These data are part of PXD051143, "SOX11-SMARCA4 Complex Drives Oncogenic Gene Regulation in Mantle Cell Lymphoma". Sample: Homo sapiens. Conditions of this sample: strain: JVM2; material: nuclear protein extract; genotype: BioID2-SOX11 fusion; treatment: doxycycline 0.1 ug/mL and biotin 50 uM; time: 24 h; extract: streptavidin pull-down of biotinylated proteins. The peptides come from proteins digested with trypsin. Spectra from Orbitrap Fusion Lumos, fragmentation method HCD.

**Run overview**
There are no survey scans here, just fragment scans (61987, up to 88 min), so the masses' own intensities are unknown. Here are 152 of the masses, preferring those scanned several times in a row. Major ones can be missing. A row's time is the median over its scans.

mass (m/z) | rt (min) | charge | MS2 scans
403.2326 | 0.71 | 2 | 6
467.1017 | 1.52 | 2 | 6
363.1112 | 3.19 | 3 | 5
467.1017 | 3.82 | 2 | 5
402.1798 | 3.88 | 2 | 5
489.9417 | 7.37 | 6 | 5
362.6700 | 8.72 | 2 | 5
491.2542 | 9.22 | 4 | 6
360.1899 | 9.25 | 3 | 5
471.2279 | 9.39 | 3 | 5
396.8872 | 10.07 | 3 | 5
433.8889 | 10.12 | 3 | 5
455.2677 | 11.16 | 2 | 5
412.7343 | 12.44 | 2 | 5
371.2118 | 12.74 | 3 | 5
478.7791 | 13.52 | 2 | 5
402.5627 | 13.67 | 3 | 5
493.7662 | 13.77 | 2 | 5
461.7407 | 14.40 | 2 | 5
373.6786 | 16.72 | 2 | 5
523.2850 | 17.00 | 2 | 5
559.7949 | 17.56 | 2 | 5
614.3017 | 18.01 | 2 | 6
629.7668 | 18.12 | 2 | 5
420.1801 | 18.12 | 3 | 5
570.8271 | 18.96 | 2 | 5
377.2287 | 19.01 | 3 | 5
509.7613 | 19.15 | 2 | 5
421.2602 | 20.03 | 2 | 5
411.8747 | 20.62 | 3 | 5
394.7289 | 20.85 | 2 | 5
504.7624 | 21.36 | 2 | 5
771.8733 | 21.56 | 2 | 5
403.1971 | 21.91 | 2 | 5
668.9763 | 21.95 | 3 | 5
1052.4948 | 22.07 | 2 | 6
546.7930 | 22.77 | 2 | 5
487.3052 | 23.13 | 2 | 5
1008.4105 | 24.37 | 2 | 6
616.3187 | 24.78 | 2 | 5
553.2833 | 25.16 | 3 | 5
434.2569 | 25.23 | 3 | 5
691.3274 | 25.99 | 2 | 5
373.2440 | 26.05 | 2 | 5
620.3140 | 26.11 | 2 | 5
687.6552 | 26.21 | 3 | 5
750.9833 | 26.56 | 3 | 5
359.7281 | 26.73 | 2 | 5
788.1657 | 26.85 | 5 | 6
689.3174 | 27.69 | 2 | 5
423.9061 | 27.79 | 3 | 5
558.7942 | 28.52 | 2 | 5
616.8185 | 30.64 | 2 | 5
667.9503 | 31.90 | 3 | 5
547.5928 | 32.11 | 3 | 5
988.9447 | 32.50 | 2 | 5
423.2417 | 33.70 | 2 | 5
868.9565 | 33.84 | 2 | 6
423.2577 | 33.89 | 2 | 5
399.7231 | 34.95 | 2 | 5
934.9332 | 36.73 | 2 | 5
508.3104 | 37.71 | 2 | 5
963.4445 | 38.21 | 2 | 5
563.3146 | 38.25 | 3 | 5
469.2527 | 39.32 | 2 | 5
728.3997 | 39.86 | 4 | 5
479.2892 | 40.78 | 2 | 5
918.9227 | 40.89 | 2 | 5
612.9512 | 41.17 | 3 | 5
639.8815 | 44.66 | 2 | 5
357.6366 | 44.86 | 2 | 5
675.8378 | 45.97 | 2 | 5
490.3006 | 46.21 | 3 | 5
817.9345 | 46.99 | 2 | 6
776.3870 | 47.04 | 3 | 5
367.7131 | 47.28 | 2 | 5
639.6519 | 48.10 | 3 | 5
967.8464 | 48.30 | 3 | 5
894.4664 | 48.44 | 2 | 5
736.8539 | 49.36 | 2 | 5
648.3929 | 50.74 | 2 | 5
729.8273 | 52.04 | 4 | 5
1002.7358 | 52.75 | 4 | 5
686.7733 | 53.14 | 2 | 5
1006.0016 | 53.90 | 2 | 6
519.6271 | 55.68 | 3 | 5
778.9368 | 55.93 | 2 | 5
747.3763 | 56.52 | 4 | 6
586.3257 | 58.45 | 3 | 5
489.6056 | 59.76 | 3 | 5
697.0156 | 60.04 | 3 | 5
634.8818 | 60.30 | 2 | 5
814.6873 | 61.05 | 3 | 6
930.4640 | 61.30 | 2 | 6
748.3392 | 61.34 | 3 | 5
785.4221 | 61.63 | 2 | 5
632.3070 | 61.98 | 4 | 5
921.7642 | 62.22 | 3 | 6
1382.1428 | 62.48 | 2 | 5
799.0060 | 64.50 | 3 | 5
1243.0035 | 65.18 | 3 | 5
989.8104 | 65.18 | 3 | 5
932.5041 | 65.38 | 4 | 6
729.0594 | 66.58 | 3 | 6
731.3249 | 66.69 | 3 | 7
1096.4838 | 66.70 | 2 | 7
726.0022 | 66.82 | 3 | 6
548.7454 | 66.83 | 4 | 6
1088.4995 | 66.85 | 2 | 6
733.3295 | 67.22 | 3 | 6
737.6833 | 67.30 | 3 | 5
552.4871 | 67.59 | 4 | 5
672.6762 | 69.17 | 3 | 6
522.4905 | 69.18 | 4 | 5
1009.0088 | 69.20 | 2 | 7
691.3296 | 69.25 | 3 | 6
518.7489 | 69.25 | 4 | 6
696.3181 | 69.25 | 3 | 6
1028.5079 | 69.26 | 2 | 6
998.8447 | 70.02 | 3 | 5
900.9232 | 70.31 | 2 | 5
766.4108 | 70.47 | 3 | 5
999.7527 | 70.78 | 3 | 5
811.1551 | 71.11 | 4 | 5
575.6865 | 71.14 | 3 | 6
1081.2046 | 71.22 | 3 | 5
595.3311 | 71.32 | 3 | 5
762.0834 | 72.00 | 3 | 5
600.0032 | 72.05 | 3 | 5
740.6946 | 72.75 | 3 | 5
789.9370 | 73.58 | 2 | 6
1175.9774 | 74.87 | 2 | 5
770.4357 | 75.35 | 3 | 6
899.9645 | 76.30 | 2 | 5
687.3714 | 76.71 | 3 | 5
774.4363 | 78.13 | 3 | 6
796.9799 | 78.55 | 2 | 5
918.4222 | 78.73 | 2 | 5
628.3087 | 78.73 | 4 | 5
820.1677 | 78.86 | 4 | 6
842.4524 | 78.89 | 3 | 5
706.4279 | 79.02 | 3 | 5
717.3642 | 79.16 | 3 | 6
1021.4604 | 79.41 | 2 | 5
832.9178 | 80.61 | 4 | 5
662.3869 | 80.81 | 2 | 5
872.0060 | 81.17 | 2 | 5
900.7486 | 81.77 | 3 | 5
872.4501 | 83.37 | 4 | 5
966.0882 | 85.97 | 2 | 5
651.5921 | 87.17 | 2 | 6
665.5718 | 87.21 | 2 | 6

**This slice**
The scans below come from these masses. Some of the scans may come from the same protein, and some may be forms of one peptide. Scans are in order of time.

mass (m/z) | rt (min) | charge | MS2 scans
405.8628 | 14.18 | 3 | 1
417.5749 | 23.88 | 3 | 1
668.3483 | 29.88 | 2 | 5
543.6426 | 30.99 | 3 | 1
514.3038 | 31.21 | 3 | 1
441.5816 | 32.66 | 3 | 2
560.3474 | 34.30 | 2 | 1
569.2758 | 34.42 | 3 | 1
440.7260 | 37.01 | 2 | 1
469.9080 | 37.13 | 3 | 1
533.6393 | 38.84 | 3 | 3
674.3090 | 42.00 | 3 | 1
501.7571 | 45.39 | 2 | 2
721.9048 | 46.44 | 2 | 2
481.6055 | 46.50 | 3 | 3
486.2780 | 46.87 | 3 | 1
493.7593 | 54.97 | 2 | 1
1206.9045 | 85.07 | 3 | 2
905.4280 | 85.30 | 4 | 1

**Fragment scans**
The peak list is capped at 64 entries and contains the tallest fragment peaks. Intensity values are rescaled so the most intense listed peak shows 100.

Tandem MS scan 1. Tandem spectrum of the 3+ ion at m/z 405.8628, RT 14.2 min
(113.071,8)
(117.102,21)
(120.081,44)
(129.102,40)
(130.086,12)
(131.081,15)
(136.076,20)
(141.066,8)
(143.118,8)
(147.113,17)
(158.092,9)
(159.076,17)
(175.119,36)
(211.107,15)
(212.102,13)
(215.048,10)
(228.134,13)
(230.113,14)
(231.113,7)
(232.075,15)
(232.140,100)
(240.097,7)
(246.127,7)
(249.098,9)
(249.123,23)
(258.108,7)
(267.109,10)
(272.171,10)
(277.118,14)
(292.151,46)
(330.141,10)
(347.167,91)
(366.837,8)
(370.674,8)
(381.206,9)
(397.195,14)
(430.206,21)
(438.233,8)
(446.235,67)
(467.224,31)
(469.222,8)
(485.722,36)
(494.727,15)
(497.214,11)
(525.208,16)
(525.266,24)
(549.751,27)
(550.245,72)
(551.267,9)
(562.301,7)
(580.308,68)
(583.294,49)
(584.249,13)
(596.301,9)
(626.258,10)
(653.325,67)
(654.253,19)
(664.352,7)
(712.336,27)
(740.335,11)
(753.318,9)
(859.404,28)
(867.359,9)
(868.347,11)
Match: VQEFEHVN[+0.9840]GR
ID confidence: very high
Protein: Chromodomain-helicase-DNA-binding protein 4 (CHD4, Q14839)
Peak labels: 175.119 (y1), 232.140 (y2), 347.167 (y3), 446.235 (y4), 583.294 (y5), 292.151 (y5++), 712.336 (y6), 859.404 (y7), 430.206 (y7++), 494.727 (y8++), 228.134 (b2), 158.092 (y1-NH3), 330.141 (y3-NH3), 485.722 (y8-H2O++), 549.751 (y9-H2O++), 550.245 (y9-NH3++), 211.107 (b2-NH3), 753.318 (b6-NH3), 230.113 (int. QE-CO), 240.097 (int. QE-H2O), 249.098 (int. EH-H2O), 249.123 (int. EF-CO), 258.108 (int. QE), 267.109 (int. EH), 277.118 (int. EF), 120.081 (F immonium)

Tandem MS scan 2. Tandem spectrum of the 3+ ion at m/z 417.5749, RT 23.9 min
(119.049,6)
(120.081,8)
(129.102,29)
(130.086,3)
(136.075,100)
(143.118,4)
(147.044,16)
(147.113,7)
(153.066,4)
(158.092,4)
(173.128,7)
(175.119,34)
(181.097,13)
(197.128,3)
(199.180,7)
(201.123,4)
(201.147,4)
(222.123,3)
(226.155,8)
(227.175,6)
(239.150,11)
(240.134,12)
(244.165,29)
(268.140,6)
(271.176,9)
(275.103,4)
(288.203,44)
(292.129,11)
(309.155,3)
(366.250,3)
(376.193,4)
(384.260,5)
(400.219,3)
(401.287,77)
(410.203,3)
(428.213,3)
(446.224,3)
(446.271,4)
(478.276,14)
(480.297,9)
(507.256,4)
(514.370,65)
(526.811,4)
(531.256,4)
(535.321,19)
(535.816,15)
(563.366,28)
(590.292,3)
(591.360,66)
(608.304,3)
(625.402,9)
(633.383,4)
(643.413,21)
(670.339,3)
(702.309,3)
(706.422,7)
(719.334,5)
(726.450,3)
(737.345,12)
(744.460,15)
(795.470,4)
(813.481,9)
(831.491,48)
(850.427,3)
Match: YQKSTELLIR
ID confidence: very high
Protein: Histone H3.1 (H3C1, P68431) (or a close relative)
Peak labels: 175.119 (y1), 288.203 (y2), 401.287 (y3), 201.147 (y3++), 514.370 (y4), 643.413 (y5), 744.460 (y6), 831.491 (y7), 480.297 (y8++), 292.129 (b2), 507.256 (b4), 608.304 (b5), 737.345 (b6), 850.427 (b7), 158.092 (y1-NH3), 271.176 (y2-NH3), 384.260 (y3-NH3), 625.402 (y5-H2O), 726.450 (y6-H2O), 813.481 (y7-H2O), 535.321 (y9-H2O++), 535.816 (y9-NH3++), 275.103 (b2-NH3), 590.292 (b5-H2O), 719.334 (b6-H2O), 199.180 (int. LL-CO), 227.175 (int. LL), 446.224 (int. KSTE), 136.075 (Y immonium)

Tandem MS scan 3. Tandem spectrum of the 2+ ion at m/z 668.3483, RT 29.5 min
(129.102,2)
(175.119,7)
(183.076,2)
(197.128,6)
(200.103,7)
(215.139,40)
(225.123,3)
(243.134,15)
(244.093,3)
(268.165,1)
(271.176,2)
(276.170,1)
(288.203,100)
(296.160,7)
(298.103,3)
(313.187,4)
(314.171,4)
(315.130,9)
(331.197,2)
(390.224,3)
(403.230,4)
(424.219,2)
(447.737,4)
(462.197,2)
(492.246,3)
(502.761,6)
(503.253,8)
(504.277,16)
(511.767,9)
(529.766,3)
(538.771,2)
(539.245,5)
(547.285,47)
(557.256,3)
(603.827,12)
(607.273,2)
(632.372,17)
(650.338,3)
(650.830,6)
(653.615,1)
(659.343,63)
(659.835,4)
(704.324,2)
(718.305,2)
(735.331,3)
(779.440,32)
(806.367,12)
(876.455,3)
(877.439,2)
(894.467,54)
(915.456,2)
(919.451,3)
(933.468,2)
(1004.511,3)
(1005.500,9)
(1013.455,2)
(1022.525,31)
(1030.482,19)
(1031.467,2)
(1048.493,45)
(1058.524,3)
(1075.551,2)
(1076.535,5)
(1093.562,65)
Match: EIAQDFKTDLR
ID confidence: very high
Protein: Histone H3.1 (H3C1, P68431) (or a close relative)
Peak labels: 175.119 (y1), 288.203 (y2), 403.230 (y3), 504.277 (y4), 632.372 (y5), 779.440 (y6), 390.224 (y6++), 894.467 (y7), 447.737 (y7++), 1022.525 (y8), 511.767 (y8++), 1093.562 (y9), 547.285 (y9++), 603.827 (y10++), 243.134 (b2), 314.171 (b3), 557.256 (b5), 704.324 (b6), 933.468 (b8), 1048.493 (b9), 271.176 (y2-NH3), 876.455 (y7-H2O), 877.439 (y7-NH3), 1004.511 (y8-H2O), 1005.500 (y8-NH3), 502.761 (y8-H2O++), 503.253 (y8-NH3++), 1075.551 (y9-H2O), 1076.535 (y9-NH3), 538.771 (y9-NH3++), 225.123 (b2-H2O), 296.160 (b3-H2O), 424.219 (b4-H2O), 539.245 (b5-H2O), 915.456 (b8-H2O), 1030.482 (b9-H2O), 1031.467 (b9-NH3), 215.139 (a2), 659.343 (prec-H2O++), 659.835 (prec-NH3++), 200.103 (int. AQ), 244.093 (int. QD), 276.170 (int. FK), 313.187 (int. IAQ), 315.130 (int. AQD), 462.197 (int. AQDF), 492.246 (int. DFKT)

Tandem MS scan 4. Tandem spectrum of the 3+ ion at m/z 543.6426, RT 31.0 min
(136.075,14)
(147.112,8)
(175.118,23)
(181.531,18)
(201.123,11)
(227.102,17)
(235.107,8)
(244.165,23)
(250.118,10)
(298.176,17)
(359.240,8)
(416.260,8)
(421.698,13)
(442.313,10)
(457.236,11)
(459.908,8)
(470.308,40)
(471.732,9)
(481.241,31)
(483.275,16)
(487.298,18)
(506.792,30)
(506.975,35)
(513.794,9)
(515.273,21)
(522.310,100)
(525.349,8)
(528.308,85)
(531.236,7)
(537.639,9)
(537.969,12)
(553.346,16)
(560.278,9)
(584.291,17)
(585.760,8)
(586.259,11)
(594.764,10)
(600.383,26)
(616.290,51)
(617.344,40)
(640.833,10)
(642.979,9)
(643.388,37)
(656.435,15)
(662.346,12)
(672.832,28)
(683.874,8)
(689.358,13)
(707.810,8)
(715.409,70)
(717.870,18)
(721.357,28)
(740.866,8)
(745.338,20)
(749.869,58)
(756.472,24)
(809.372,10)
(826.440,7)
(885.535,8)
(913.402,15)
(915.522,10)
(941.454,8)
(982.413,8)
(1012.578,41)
Match: RVTIM[+15.9949]PK[+72.0211]DIQLAR
ID confidence: moderate
Protein: Histone H3.1 (H3C1, P68431) (or a close relative), if the peptide is right
Peak labels: 175.118 (y1), 359.240 (y3), 487.298 (y4), 600.383 (y5), 715.409 (y6), 915.522 (y7), 1012.578 (y8), 506.792 (y8++), 470.308 (b4), 617.344 (b5), 515.273 (b8++), 553.346 (b5-CH4SO), 683.874 (b11-NH3++), 442.313 (a4), 522.310 (prec-CH4SO+++), 537.639 (prec-H2O+++), 537.969 (prec-NH3+++)

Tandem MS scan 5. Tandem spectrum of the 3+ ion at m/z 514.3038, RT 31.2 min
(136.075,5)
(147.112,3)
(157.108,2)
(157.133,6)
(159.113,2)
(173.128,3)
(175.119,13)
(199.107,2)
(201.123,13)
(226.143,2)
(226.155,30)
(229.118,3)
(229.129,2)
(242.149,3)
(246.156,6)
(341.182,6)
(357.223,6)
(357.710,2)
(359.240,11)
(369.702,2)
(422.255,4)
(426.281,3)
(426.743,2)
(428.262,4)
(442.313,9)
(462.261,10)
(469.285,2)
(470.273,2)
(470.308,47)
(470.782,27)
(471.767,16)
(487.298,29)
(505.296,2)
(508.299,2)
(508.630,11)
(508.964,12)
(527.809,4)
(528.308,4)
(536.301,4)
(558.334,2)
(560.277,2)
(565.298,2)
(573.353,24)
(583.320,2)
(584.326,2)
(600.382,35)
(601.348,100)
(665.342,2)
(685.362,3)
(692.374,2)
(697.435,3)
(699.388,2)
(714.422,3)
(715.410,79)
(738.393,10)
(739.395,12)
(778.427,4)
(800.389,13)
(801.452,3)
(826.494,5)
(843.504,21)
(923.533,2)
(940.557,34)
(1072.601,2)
Match: RVTIMPKDIQLAR
ID confidence: very high
Protein: Histone H3.1 (H3C1, P68431) (or a close relative)
Peak labels: 175.119 (y1), 246.156 (y2), 359.240 (y3), 487.298 (y4), 600.382 (y5), 715.410 (y6), 843.504 (y7), 422.255 (y7++), 940.557 (y8), 470.782 (y8++), 536.301 (y9++), 357.223 (b3), 470.308 (b4), 601.348 (b5), 826.494 (b7), 527.809 (b9++), 157.108 (y1-H2O), 229.129 (y2-NH3), 469.285 (y4-H2O), 470.273 (y4-NH3), 923.533 (y8-NH3), 584.326 (b5-NH3), 462.261 (b8-H2O++), 583.320 (b10-NH3++), 442.313 (a4), 573.353 (a5), 508.299 (prec-H2O+++), 508.630 (prec-NH3+++), 173.128 (int. VT-CO), 201.123 (int. VT), 226.155 (int. PK), 229.118 (int. DI), 242.149 (int. IQ), 341.182 (int. PKD), 508.964 (prec-NH3+++ isotope), 528.308 (b9++ isotope)

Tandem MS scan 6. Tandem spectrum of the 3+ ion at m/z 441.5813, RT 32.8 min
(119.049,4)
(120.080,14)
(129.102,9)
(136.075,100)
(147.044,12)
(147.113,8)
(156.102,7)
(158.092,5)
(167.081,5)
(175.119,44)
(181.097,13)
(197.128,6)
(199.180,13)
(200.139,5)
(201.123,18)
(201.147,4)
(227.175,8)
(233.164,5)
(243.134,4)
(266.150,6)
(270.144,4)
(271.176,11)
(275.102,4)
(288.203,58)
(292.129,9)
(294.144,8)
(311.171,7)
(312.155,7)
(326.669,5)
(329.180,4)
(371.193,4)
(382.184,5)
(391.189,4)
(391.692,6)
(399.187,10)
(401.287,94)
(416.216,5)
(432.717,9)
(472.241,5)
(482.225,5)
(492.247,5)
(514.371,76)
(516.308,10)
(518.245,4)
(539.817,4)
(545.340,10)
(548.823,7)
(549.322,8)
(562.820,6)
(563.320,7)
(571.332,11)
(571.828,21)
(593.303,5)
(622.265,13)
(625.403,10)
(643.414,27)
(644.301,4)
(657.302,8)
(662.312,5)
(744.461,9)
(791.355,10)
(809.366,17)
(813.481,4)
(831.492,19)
Relative to scan 2, the neutral mass is about 72.02 Da heavier. Shared peaks include that scan's y1, y2, y3, y3++, y4, y5, y6 and y7. Shifted by that mass, divided by the ion's charge: scan 2's b6 to 809.366, y8++ to 516.308.
Match: YQK[+72.0211]STELLIR
ID confidence: moderate
Protein: Histone H3.1 (H3C1, P68431) (or a close relative), if the peptide is right
Peak labels: 175.119 (y1), 288.203 (y2), 401.287 (y3), 201.147 (y3++), 514.371 (y4), 643.414 (y5), 744.461 (y6), 831.492 (y7), 516.308 (y8++), 292.129 (b2), 492.247 (b3), 809.366 (b6), 158.092 (y1-NH3), 271.176 (y2-NH3), 625.403 (y5-H2O), 813.481 (y7-H2O), 571.332 (y9-H2O++), 571.828 (y9-NH3++), 275.102 (b2-NH3), 662.312 (b5-H2O), 791.355 (b6-H2O), 199.180 (int. LL-CO), 227.175 (int. LL), 243.134 (int. EL), 329.180 (int. QK[+72.0211]), 416.216 (int. QK[+72.0211]S), 518.245 (int. K[+72.0211]STE), 136.075 (Y immonium)

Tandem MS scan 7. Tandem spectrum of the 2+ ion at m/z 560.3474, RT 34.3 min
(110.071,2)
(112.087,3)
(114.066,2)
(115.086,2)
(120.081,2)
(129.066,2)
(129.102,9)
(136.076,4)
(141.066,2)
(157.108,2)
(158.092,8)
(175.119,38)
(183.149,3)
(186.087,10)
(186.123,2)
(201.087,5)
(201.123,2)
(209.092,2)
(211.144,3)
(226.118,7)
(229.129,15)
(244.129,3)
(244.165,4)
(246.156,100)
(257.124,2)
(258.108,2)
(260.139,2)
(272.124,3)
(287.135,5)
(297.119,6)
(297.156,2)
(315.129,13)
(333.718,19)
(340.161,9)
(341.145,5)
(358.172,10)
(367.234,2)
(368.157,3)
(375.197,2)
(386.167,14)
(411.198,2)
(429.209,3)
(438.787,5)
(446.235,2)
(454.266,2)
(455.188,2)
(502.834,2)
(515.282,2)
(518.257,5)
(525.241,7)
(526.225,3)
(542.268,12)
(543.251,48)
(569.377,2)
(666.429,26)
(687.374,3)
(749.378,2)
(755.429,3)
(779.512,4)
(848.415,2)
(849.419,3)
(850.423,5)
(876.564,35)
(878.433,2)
Match: DKPLPPLLAR
ID confidence: very high
Protein: Chromodomain-helicase-DNA-binding protein 4 (CHD4, Q14839) (or a close relative)
Peak labels: 175.119 (y1), 246.156 (y2), 569.377 (y5), 666.429 (y6), 333.718 (y6++), 779.512 (y7), 876.564 (y8), 438.787 (y8++), 502.834 (y9++), 244.129 (b2), 454.266 (b4), 157.108 (y1-H2O), 158.092 (y1-NH3), 229.129 (y2-NH3), 226.118 (b2-H2O), 183.149 (int. PL-CO), 211.144 (int. PL), 112.087 (R-NH3 immonium)

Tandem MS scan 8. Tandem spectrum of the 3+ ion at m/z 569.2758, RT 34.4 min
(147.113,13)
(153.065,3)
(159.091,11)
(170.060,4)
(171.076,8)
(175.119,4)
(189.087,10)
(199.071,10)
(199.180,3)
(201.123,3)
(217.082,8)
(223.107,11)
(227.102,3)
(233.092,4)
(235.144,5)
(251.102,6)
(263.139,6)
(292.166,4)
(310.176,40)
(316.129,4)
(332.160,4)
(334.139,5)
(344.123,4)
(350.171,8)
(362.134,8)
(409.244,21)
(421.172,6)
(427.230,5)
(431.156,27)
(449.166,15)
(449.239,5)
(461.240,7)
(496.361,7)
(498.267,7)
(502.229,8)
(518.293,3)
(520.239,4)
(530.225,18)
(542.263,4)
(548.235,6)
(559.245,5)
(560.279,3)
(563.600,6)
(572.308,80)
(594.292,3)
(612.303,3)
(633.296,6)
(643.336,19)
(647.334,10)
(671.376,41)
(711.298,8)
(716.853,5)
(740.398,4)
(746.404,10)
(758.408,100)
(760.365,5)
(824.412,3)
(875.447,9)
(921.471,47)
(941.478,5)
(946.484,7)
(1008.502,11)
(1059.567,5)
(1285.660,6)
Match: WSM[+15.9949]PELAEVEENKK
ID confidence: high
Protein: Chromodomain-helicase-DNA-binding protein 4 (CHD4, Q14839)
Peak labels: 147.113 (y1), 518.293 (y4), 647.334 (y5), 746.404 (y6), 875.447 (y7), 946.484 (y8), 1059.567 (y9), 1285.660 (y11), 643.336 (y11++), 716.853 (y12++), 760.365 (y13++), 563.600 (prec-NH3+++), 159.091 (W immonium)
Probable co-eluting peptide: ESYSVYVYK, 2+, precursor 569.28. Ions: 217.082 (b2), 310.176 (y2), 409.244 (y3), 572.308 (y4), 671.376 (y5), 758.408 (y6), 921.471 (y7), 1008.502 (y8)

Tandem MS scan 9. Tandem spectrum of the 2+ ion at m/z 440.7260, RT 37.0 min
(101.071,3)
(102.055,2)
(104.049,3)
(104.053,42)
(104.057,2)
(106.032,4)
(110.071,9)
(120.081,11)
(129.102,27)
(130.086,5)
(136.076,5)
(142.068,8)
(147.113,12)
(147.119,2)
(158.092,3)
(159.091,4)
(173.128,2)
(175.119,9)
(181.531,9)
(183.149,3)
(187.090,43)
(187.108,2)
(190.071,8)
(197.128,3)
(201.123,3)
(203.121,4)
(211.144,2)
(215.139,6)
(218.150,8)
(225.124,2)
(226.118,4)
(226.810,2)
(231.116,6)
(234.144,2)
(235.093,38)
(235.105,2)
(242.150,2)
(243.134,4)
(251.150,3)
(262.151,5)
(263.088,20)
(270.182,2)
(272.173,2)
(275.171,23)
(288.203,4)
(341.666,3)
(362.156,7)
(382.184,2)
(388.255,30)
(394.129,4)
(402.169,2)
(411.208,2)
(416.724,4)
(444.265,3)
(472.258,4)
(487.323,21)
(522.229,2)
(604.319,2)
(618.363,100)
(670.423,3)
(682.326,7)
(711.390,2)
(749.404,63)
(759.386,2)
Match: MMMVLGAK
ID confidence: very high
Protein: Chromodomain-helicase-DNA-binding protein 4 (CHD4, Q14839)
Peak labels: 147.113 (y1), 218.150 (y2), 275.171 (y3), 388.255 (y4), 487.323 (y5), 618.363 (y6), 749.404 (y7), 263.088 (b2), 394.129 (b3), 129.102 (y1-H2O), 130.086 (y1-NH3), 201.123 (y2-NH3), 235.093 (a2), 203.121 (int. MV-CO), 231.116 (int. MV), 242.150 (int. LGA), 270.182 (int. VLG), 362.156 (int. MMV), 104.053 (M immonium)

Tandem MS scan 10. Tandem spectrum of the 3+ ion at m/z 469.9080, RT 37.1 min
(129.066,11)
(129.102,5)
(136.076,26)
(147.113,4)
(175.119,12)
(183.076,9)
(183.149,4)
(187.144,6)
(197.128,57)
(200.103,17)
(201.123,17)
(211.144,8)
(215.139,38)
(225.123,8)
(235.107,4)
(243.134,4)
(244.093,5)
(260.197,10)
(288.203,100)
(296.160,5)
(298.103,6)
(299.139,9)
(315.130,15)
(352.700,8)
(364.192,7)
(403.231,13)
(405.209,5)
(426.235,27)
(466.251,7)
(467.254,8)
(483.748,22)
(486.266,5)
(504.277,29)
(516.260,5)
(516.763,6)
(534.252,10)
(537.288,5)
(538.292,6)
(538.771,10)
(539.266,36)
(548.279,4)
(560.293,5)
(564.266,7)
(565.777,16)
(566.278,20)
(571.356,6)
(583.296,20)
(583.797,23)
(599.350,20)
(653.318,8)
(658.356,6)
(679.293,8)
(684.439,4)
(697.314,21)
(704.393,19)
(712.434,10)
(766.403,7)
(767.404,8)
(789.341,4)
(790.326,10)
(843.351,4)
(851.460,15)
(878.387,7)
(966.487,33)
Against scan 3, this peptide measures about 72.02 Da heavier. Shared peaks include scan 3's b2, y1, y2, y3 and y4. Shifted by that mass, divided by the ion's charge: scan 3's y5 to 704.393, y6 to 851.460, y6++ to 426.235, y7 to 966.487, y7++ to 483.748.
Match: EIAQDFK[+72.0211]TDLR
ID confidence: moderate
Protein: Histone H3.1 (H3C1, P68431) (or a close relative), if the peptide is right
Peak labels: 175.119 (y1), 288.203 (y2), 403.231 (y3), 504.277 (y4), 704.393 (y5), 352.700 (y5++), 851.460 (y6), 426.235 (y6++), 966.487 (y7), 483.748 (y7++), 583.296 (y9++), 243.134 (b2), 486.266 (y4-H2O), 538.771 (y8-H2O++), 539.266 (y8-NH3++), 225.123 (b2-H2O), 296.160 (b3-H2O), 215.139 (a2), 200.103 (int. AQ), 244.093 (int. QD), 315.130 (int. AQD), 564.266 (int. DFK[+72.0211]T), 583.797 (y9++ isotope)

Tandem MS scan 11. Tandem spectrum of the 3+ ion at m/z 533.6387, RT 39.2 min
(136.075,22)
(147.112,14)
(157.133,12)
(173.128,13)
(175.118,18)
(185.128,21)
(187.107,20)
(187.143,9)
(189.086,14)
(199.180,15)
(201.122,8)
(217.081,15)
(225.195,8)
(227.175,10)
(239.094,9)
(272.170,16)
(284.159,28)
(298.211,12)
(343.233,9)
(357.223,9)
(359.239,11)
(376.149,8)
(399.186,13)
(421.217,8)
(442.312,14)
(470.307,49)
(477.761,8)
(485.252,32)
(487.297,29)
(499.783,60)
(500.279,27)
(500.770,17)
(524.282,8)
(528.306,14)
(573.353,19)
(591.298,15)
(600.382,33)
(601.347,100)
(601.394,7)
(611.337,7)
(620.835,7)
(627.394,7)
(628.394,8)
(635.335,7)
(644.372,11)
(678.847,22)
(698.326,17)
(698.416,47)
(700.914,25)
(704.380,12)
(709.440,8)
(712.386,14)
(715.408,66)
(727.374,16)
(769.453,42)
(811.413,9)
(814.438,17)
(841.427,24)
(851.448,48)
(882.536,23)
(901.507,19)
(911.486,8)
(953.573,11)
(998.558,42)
Relative to scan 5, this peptide measures about 58.00 Da heavier. The peaks in common include that scan's b3, b4, b5, y1, y3, y4, y5 and y6. Moved by the same mass, divided by the ion's charge: that scan's y7 to 901.507, y8 to 998.558, y8++ to 499.783.
Match: RVTIMPK[+58.0055]DIQLAR
ID confidence: moderate
Protein: Histone H3.1 (H3C1, P68431) (or a close relative), if the peptide is right
Peak labels: 175.118 (y1), 359.239 (y3), 487.297 (y4), 600.382 (y5), 715.408 (y6), 901.507 (y7), 998.558 (y8), 499.783 (y8++), 357.223 (b3), 470.307 (b4), 601.347 (b5), 620.835 (b10++), 704.380 (b12-NH3++), 442.312 (a4), 573.353 (a5), 399.186 (int. PK[+58.0055]D)

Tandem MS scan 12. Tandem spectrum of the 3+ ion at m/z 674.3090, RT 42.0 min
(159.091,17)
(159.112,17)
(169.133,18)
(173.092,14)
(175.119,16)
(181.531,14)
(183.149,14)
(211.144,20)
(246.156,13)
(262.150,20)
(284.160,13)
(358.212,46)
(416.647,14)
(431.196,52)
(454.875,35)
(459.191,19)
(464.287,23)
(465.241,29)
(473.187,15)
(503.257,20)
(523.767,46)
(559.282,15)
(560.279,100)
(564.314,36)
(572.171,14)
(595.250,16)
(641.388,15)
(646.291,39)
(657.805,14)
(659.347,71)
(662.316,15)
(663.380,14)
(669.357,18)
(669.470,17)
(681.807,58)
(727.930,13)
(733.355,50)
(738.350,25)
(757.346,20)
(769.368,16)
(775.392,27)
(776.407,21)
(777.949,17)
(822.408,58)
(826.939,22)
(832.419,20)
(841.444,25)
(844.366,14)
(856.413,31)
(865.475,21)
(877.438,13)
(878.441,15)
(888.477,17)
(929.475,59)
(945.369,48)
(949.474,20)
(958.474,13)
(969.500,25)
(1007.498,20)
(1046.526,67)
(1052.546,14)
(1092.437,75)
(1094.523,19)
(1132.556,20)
Match: C[+57.0215]C[+57.0215]NHPYLFPVAAM[+15.9949]EAPK
ID confidence: very low
Protein: Chromodomain-helicase-DNA-binding protein 4 (CHD4, Q14839), if the peptide is right
Peak labels: 662.316 (y6), 733.355 (y7), 832.419 (y8), 929.475 (y9), 465.241 (y9++), 572.171 (b4), 416.647 (b6++), 945.369 (b7), 473.187 (b7++), 1092.437 (b8), 595.250 (b9++), 669.357 (y7-CH4SO), 865.475 (y9-CH4SO), 358.212 (int. LFP)

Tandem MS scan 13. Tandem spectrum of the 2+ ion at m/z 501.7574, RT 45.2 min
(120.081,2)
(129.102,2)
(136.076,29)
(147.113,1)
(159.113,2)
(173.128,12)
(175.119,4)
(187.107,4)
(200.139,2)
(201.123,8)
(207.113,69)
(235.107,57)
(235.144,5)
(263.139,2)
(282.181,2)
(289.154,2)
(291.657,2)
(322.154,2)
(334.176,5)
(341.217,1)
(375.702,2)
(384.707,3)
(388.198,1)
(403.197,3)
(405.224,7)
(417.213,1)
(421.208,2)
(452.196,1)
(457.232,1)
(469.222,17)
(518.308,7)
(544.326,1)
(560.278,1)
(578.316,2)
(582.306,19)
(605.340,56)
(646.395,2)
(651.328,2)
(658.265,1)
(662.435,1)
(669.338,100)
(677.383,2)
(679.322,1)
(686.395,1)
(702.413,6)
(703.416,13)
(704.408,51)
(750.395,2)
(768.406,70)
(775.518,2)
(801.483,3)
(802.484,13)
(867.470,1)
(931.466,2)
Match: AYVSLFM[+15.9949]R
ID confidence: very high
Protein: Chromodomain-helicase-DNA-binding protein 4 (CHD4, Q14839) (or a close relative)
Peak labels: 175.119 (y1), 322.154 (y2), 469.222 (y3), 582.306 (y4), 291.657 (y4++), 669.338 (y5), 768.406 (y6), 384.707 (y6++), 931.466 (y7), 235.107 (b2), 334.176 (b3), 421.208 (b4), 405.224 (y3-CH4SO), 452.196 (y3-NH3), 518.308 (y4-CH4SO), 605.340 (y5-CH4SO), 651.328 (y5-H2O), 704.408 (y6-CH4SO), 750.395 (y6-H2O), 375.702 (y6-H2O++), 867.470 (y7-CH4SO), 457.232 (y7-H2O++), 403.197 (b4-H2O), 207.113 (a2), 159.113 (int. VS-CO), 173.128 (int. SL-CO), 187.107 (int. VS), 201.123 (int. SL), 235.144 (int. YV-CO), 263.139 (int. YV), 120.081 (F immonium), 136.076 (Y immonium)

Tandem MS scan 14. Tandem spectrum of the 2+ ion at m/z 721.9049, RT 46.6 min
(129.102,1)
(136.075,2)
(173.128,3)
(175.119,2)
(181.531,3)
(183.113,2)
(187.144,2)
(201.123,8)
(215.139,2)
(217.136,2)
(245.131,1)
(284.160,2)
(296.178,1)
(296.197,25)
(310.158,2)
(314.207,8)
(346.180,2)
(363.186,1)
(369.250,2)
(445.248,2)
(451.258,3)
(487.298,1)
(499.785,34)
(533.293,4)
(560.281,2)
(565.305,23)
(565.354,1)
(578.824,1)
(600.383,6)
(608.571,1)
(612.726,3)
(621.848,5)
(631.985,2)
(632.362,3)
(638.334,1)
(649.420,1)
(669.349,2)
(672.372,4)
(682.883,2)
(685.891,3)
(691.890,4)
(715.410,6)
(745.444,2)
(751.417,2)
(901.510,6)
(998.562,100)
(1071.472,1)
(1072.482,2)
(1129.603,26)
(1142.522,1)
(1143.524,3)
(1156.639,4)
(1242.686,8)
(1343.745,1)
Against scan 5, the neutral mass is about 98.09 Da lighter. Recurring here: that scan's y1, y4, y5 and y6.
Match: VTIMPK[+58.0055]DIQLAR
ID confidence: moderate
Protein: Histone H3.1 (H3C1, P68431) (or a close relative), if the peptide is right
Peak labels: 175.119 (y1), 487.298 (y4), 600.383 (y5), 715.410 (y6), 901.510 (y7), 451.258 (y7++), 998.562 (y8), 499.785 (y8++), 1129.603 (y9), 565.305 (y9++), 1242.686 (y10), 621.848 (y10++), 1343.745 (y11), 672.372 (y11++), 201.123 (b2), 314.207 (b3), 445.248 (b4), 183.113 (b2-H2O), 296.197 (b3-H2O), 173.128 (a2), 187.144 (int. TI-CO), 215.139 (int. TI), 217.136 (int. IM-CO), 245.131 (int. IM), 284.160 (int. PK[+58.0055]), 346.180 (int. TIM)

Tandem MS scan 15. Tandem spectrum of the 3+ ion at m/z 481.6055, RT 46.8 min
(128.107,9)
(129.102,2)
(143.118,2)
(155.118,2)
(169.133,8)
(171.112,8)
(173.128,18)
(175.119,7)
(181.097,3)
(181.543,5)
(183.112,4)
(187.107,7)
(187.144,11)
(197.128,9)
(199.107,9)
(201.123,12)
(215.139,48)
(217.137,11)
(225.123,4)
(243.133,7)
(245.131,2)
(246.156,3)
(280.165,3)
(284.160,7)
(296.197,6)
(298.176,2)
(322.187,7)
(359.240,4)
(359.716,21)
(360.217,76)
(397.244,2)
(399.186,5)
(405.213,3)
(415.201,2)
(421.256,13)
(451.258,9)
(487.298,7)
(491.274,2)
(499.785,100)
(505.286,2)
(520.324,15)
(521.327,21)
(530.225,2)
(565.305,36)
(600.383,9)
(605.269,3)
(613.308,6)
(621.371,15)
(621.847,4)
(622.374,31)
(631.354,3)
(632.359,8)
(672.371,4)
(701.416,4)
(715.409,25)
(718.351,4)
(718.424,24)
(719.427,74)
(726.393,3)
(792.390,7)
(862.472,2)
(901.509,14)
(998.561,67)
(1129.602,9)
Against scan 5, this peptide measures about 98.09 Da lighter. Recurring here: that scan's y1, y2, y3, y4, y5 and y6.
Match: VTIMPK[+58.0055]DIQLAR
ID confidence: moderate
Protein: Histone H3.1 (H3C1, P68431) (or a close relative), if the peptide is right
Peak labels: 175.119 (y1), 246.156 (y2), 359.240 (y3), 487.298 (y4), 600.383 (y5), 715.409 (y6), 901.509 (y7), 451.258 (y7++), 998.561 (y8), 499.785 (y8++), 1129.602 (y9), 565.305 (y9++), 621.847 (y10++), 672.371 (y11++), 201.123 (b2), 491.274 (y8-NH3++), 183.112 (b2-H2O), 296.197 (b3-H2O), 173.128 (a2), 399.186 (int. PK[+58.0055]D), 415.201 (int. MPK[+58.0055]), 530.225 (int. MPK[+58.0055]D)

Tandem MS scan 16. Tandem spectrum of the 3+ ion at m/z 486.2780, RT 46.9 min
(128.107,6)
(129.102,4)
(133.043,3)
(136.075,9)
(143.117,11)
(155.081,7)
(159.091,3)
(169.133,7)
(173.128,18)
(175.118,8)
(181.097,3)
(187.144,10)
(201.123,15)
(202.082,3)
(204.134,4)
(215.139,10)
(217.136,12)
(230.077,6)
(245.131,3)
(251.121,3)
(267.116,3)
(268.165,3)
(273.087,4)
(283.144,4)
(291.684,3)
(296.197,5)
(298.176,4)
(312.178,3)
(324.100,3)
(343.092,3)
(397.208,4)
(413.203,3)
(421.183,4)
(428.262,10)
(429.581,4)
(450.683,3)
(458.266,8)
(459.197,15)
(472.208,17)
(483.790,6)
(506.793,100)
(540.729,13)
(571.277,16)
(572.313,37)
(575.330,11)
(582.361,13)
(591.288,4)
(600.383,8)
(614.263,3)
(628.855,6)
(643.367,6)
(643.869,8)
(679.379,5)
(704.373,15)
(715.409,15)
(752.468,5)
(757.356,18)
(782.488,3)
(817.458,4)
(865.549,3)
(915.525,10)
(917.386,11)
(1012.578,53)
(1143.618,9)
Compared with scan 5, the neutral mass is about 84.08 Da lighter. The peaks in common include that scan's y1, y5 and y6.
Match: VTIMPK[+72.0211]DIQLAR
ID confidence: moderate
Protein: Histone H3.1 (H3C1, P68431) (or a close relative), if the peptide is right
Peak labels: 175.118 (y1), 600.383 (y5), 715.409 (y6), 915.525 (y7), 458.266 (y7++), 1012.578 (y8), 506.793 (y8++), 1143.618 (y9), 572.313 (y9++), 628.855 (y10++), 679.379 (y11++), 201.123 (b2), 296.197 (b3-H2O), 173.128 (a2), 187.144 (int. TI-CO), 215.139 (int. TI), 217.136 (int. IM-CO), 245.131 (int. IM), 298.176 (int. PK[+72.0211]), 413.203 (int. PK[+72.0211]D)

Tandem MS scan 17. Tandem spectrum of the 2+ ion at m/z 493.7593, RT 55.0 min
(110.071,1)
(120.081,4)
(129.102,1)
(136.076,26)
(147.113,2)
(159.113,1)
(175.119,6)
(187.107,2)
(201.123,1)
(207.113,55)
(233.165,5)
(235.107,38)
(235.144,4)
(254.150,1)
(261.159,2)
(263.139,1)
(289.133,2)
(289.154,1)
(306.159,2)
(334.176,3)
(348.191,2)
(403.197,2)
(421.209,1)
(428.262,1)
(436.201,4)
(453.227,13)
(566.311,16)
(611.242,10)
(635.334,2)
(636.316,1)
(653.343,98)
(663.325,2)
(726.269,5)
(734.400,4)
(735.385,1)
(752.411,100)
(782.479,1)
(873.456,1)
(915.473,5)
Relative to scan 13, the neutral mass is about 16.00 Da lighter. Recurring here: scan 13's b2, b3, b4 and y1. Shifted by that mass: that scan's y2 to 306.159, y3 to 453.227, y4 to 566.311, y5 to 653.343, y6 to 752.411.
Match: AYVSLFMR
ID confidence: very high
Protein: Chromodomain-helicase-DNA-binding protein 4 (CHD4, Q14839) (or a close relative)
Peak labels: 175.119 (y1), 306.159 (y2), 453.227 (y3), 566.311 (y4), 653.343 (y5), 752.411 (y6), 915.473 (y7), 235.107 (b2), 334.176 (b3), 421.209 (b4), 289.133 (y2-NH3), 436.201 (y3-NH3), 635.334 (y5-H2O), 636.316 (y5-NH3), 734.400 (y6-H2O), 735.385 (y6-NH3), 403.197 (b4-H2O), 207.113 (a2), 159.113 (int. VS-CO), 187.107 (int. VS), 201.123 (int. SL), 233.165 (int. LF-CO), 235.144 (int. YV-CO), 261.159 (int. LF), 263.139 (int. YV), 348.191 (int. SLF), 120.081 (F immonium), 136.076 (Y immonium)

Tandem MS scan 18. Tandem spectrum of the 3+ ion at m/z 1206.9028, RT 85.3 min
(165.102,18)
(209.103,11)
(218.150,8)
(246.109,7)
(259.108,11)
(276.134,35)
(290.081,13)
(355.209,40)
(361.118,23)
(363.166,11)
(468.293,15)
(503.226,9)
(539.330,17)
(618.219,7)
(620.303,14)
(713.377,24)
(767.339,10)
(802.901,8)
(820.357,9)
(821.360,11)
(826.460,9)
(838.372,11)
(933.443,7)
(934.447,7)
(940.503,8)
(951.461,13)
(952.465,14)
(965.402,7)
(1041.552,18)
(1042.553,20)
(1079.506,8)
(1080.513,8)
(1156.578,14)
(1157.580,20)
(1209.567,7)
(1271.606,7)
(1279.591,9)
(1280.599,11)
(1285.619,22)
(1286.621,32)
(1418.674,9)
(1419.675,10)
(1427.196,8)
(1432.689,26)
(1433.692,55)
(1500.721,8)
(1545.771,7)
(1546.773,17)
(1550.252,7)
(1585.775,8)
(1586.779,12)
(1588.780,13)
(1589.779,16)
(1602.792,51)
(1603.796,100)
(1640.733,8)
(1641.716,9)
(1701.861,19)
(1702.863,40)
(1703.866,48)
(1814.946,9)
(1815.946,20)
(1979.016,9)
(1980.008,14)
Match: no peptide assigned

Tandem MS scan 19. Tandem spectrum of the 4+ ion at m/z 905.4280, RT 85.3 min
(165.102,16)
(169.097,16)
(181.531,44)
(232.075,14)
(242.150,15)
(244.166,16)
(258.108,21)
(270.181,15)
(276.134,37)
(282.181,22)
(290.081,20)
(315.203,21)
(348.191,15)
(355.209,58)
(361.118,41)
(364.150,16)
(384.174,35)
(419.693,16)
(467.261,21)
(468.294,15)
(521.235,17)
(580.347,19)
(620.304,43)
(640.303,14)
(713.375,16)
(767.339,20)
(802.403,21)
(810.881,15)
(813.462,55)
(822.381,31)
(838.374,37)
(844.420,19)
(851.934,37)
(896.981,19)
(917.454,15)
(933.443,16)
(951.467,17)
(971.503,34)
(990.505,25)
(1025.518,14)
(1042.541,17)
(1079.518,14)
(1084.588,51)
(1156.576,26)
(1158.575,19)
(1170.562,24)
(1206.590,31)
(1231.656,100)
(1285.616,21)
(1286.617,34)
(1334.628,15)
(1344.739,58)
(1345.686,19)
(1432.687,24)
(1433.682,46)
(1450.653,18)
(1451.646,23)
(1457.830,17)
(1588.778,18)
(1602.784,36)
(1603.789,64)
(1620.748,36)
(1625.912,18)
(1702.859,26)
Match: unidentified

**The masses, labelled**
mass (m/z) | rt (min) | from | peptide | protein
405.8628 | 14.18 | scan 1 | VQEFEHVN[+0.9840]GR | CHD4
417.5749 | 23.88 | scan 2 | YQKSTELLIR | H3C1 (or a close relative)
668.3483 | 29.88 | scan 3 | EIAQDFKTDLR | H3C1 (or a close relative)
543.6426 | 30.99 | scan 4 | RVTIM[+15.9949]PK[+72.0211]DIQLAR (uncertain) | H3C1 (or a close relative), if the peptide is right
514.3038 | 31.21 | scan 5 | RVTIMPKDIQLAR | H3C1 (or a close relative)
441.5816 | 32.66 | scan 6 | YQK[+72.0211]STELLIR (uncertain) | H3C1 (or a close relative), if the peptide is right
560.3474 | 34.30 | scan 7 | DKPLPPLLAR | CHD4 (or a close relative)
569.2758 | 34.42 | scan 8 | WSM[+15.9949]PELAEVEENKK | CHD4
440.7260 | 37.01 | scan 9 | MMMVLGAK | CHD4
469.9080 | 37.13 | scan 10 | EIAQDFK[+72.0211]TDLR (uncertain) | H3C1 (or a close relative), if the peptide is right
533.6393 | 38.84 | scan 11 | RVTIMPK[+58.0055]DIQLAR (uncertain) | H3C1 (or a close relative), if the peptide is right
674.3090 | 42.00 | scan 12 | C[+57.0215]C[+57.0215]NHPYLFPVAAM[+15.9949]EAPK (only a guess) | CHD4, if the peptide is right
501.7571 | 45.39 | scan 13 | AYVSLFM[+15.9949]R | CHD4 (or a close relative)
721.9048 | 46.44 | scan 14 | VTIMPK[+58.0055]DIQLAR (uncertain) | H3C1 (or a close relative), if the peptide is right
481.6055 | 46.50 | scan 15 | VTIMPK[+58.0055]DIQLAR (uncertain) | H3C1 (or a close relative), if the peptide is right
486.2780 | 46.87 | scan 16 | VTIMPK[+72.0211]DIQLAR (uncertain) | H3C1 (or a close relative), if the peptide is right
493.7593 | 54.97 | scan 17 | AYVSLFMR | CHD4 (or a close relative)
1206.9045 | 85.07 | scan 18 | unknown | -
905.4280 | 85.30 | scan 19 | unknown | -

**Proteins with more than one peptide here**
- Scans 1, 7, 8, 9, 13 and 17: 5 peptides of Chromodomain-helicase-DNA-binding protein 4 (CHD4, Q14839). These scans cover residues 201-208, 1397-1406, 1458-1465 and 1506-1529 of its 1912 residues. 2 of the peptides could also come from a close relative. Scan 12 may belong here too.
- Scans 2, 3 and 5: 3 peptides of Histone H3.1 (H3C1, P68431). These scans cover residues 55-64, 74-84 and 117-129 of its 136 residues. Each could also come from a close relative. Scans 4, 6, 10, 11, 14, 15 and 16 may belong here too.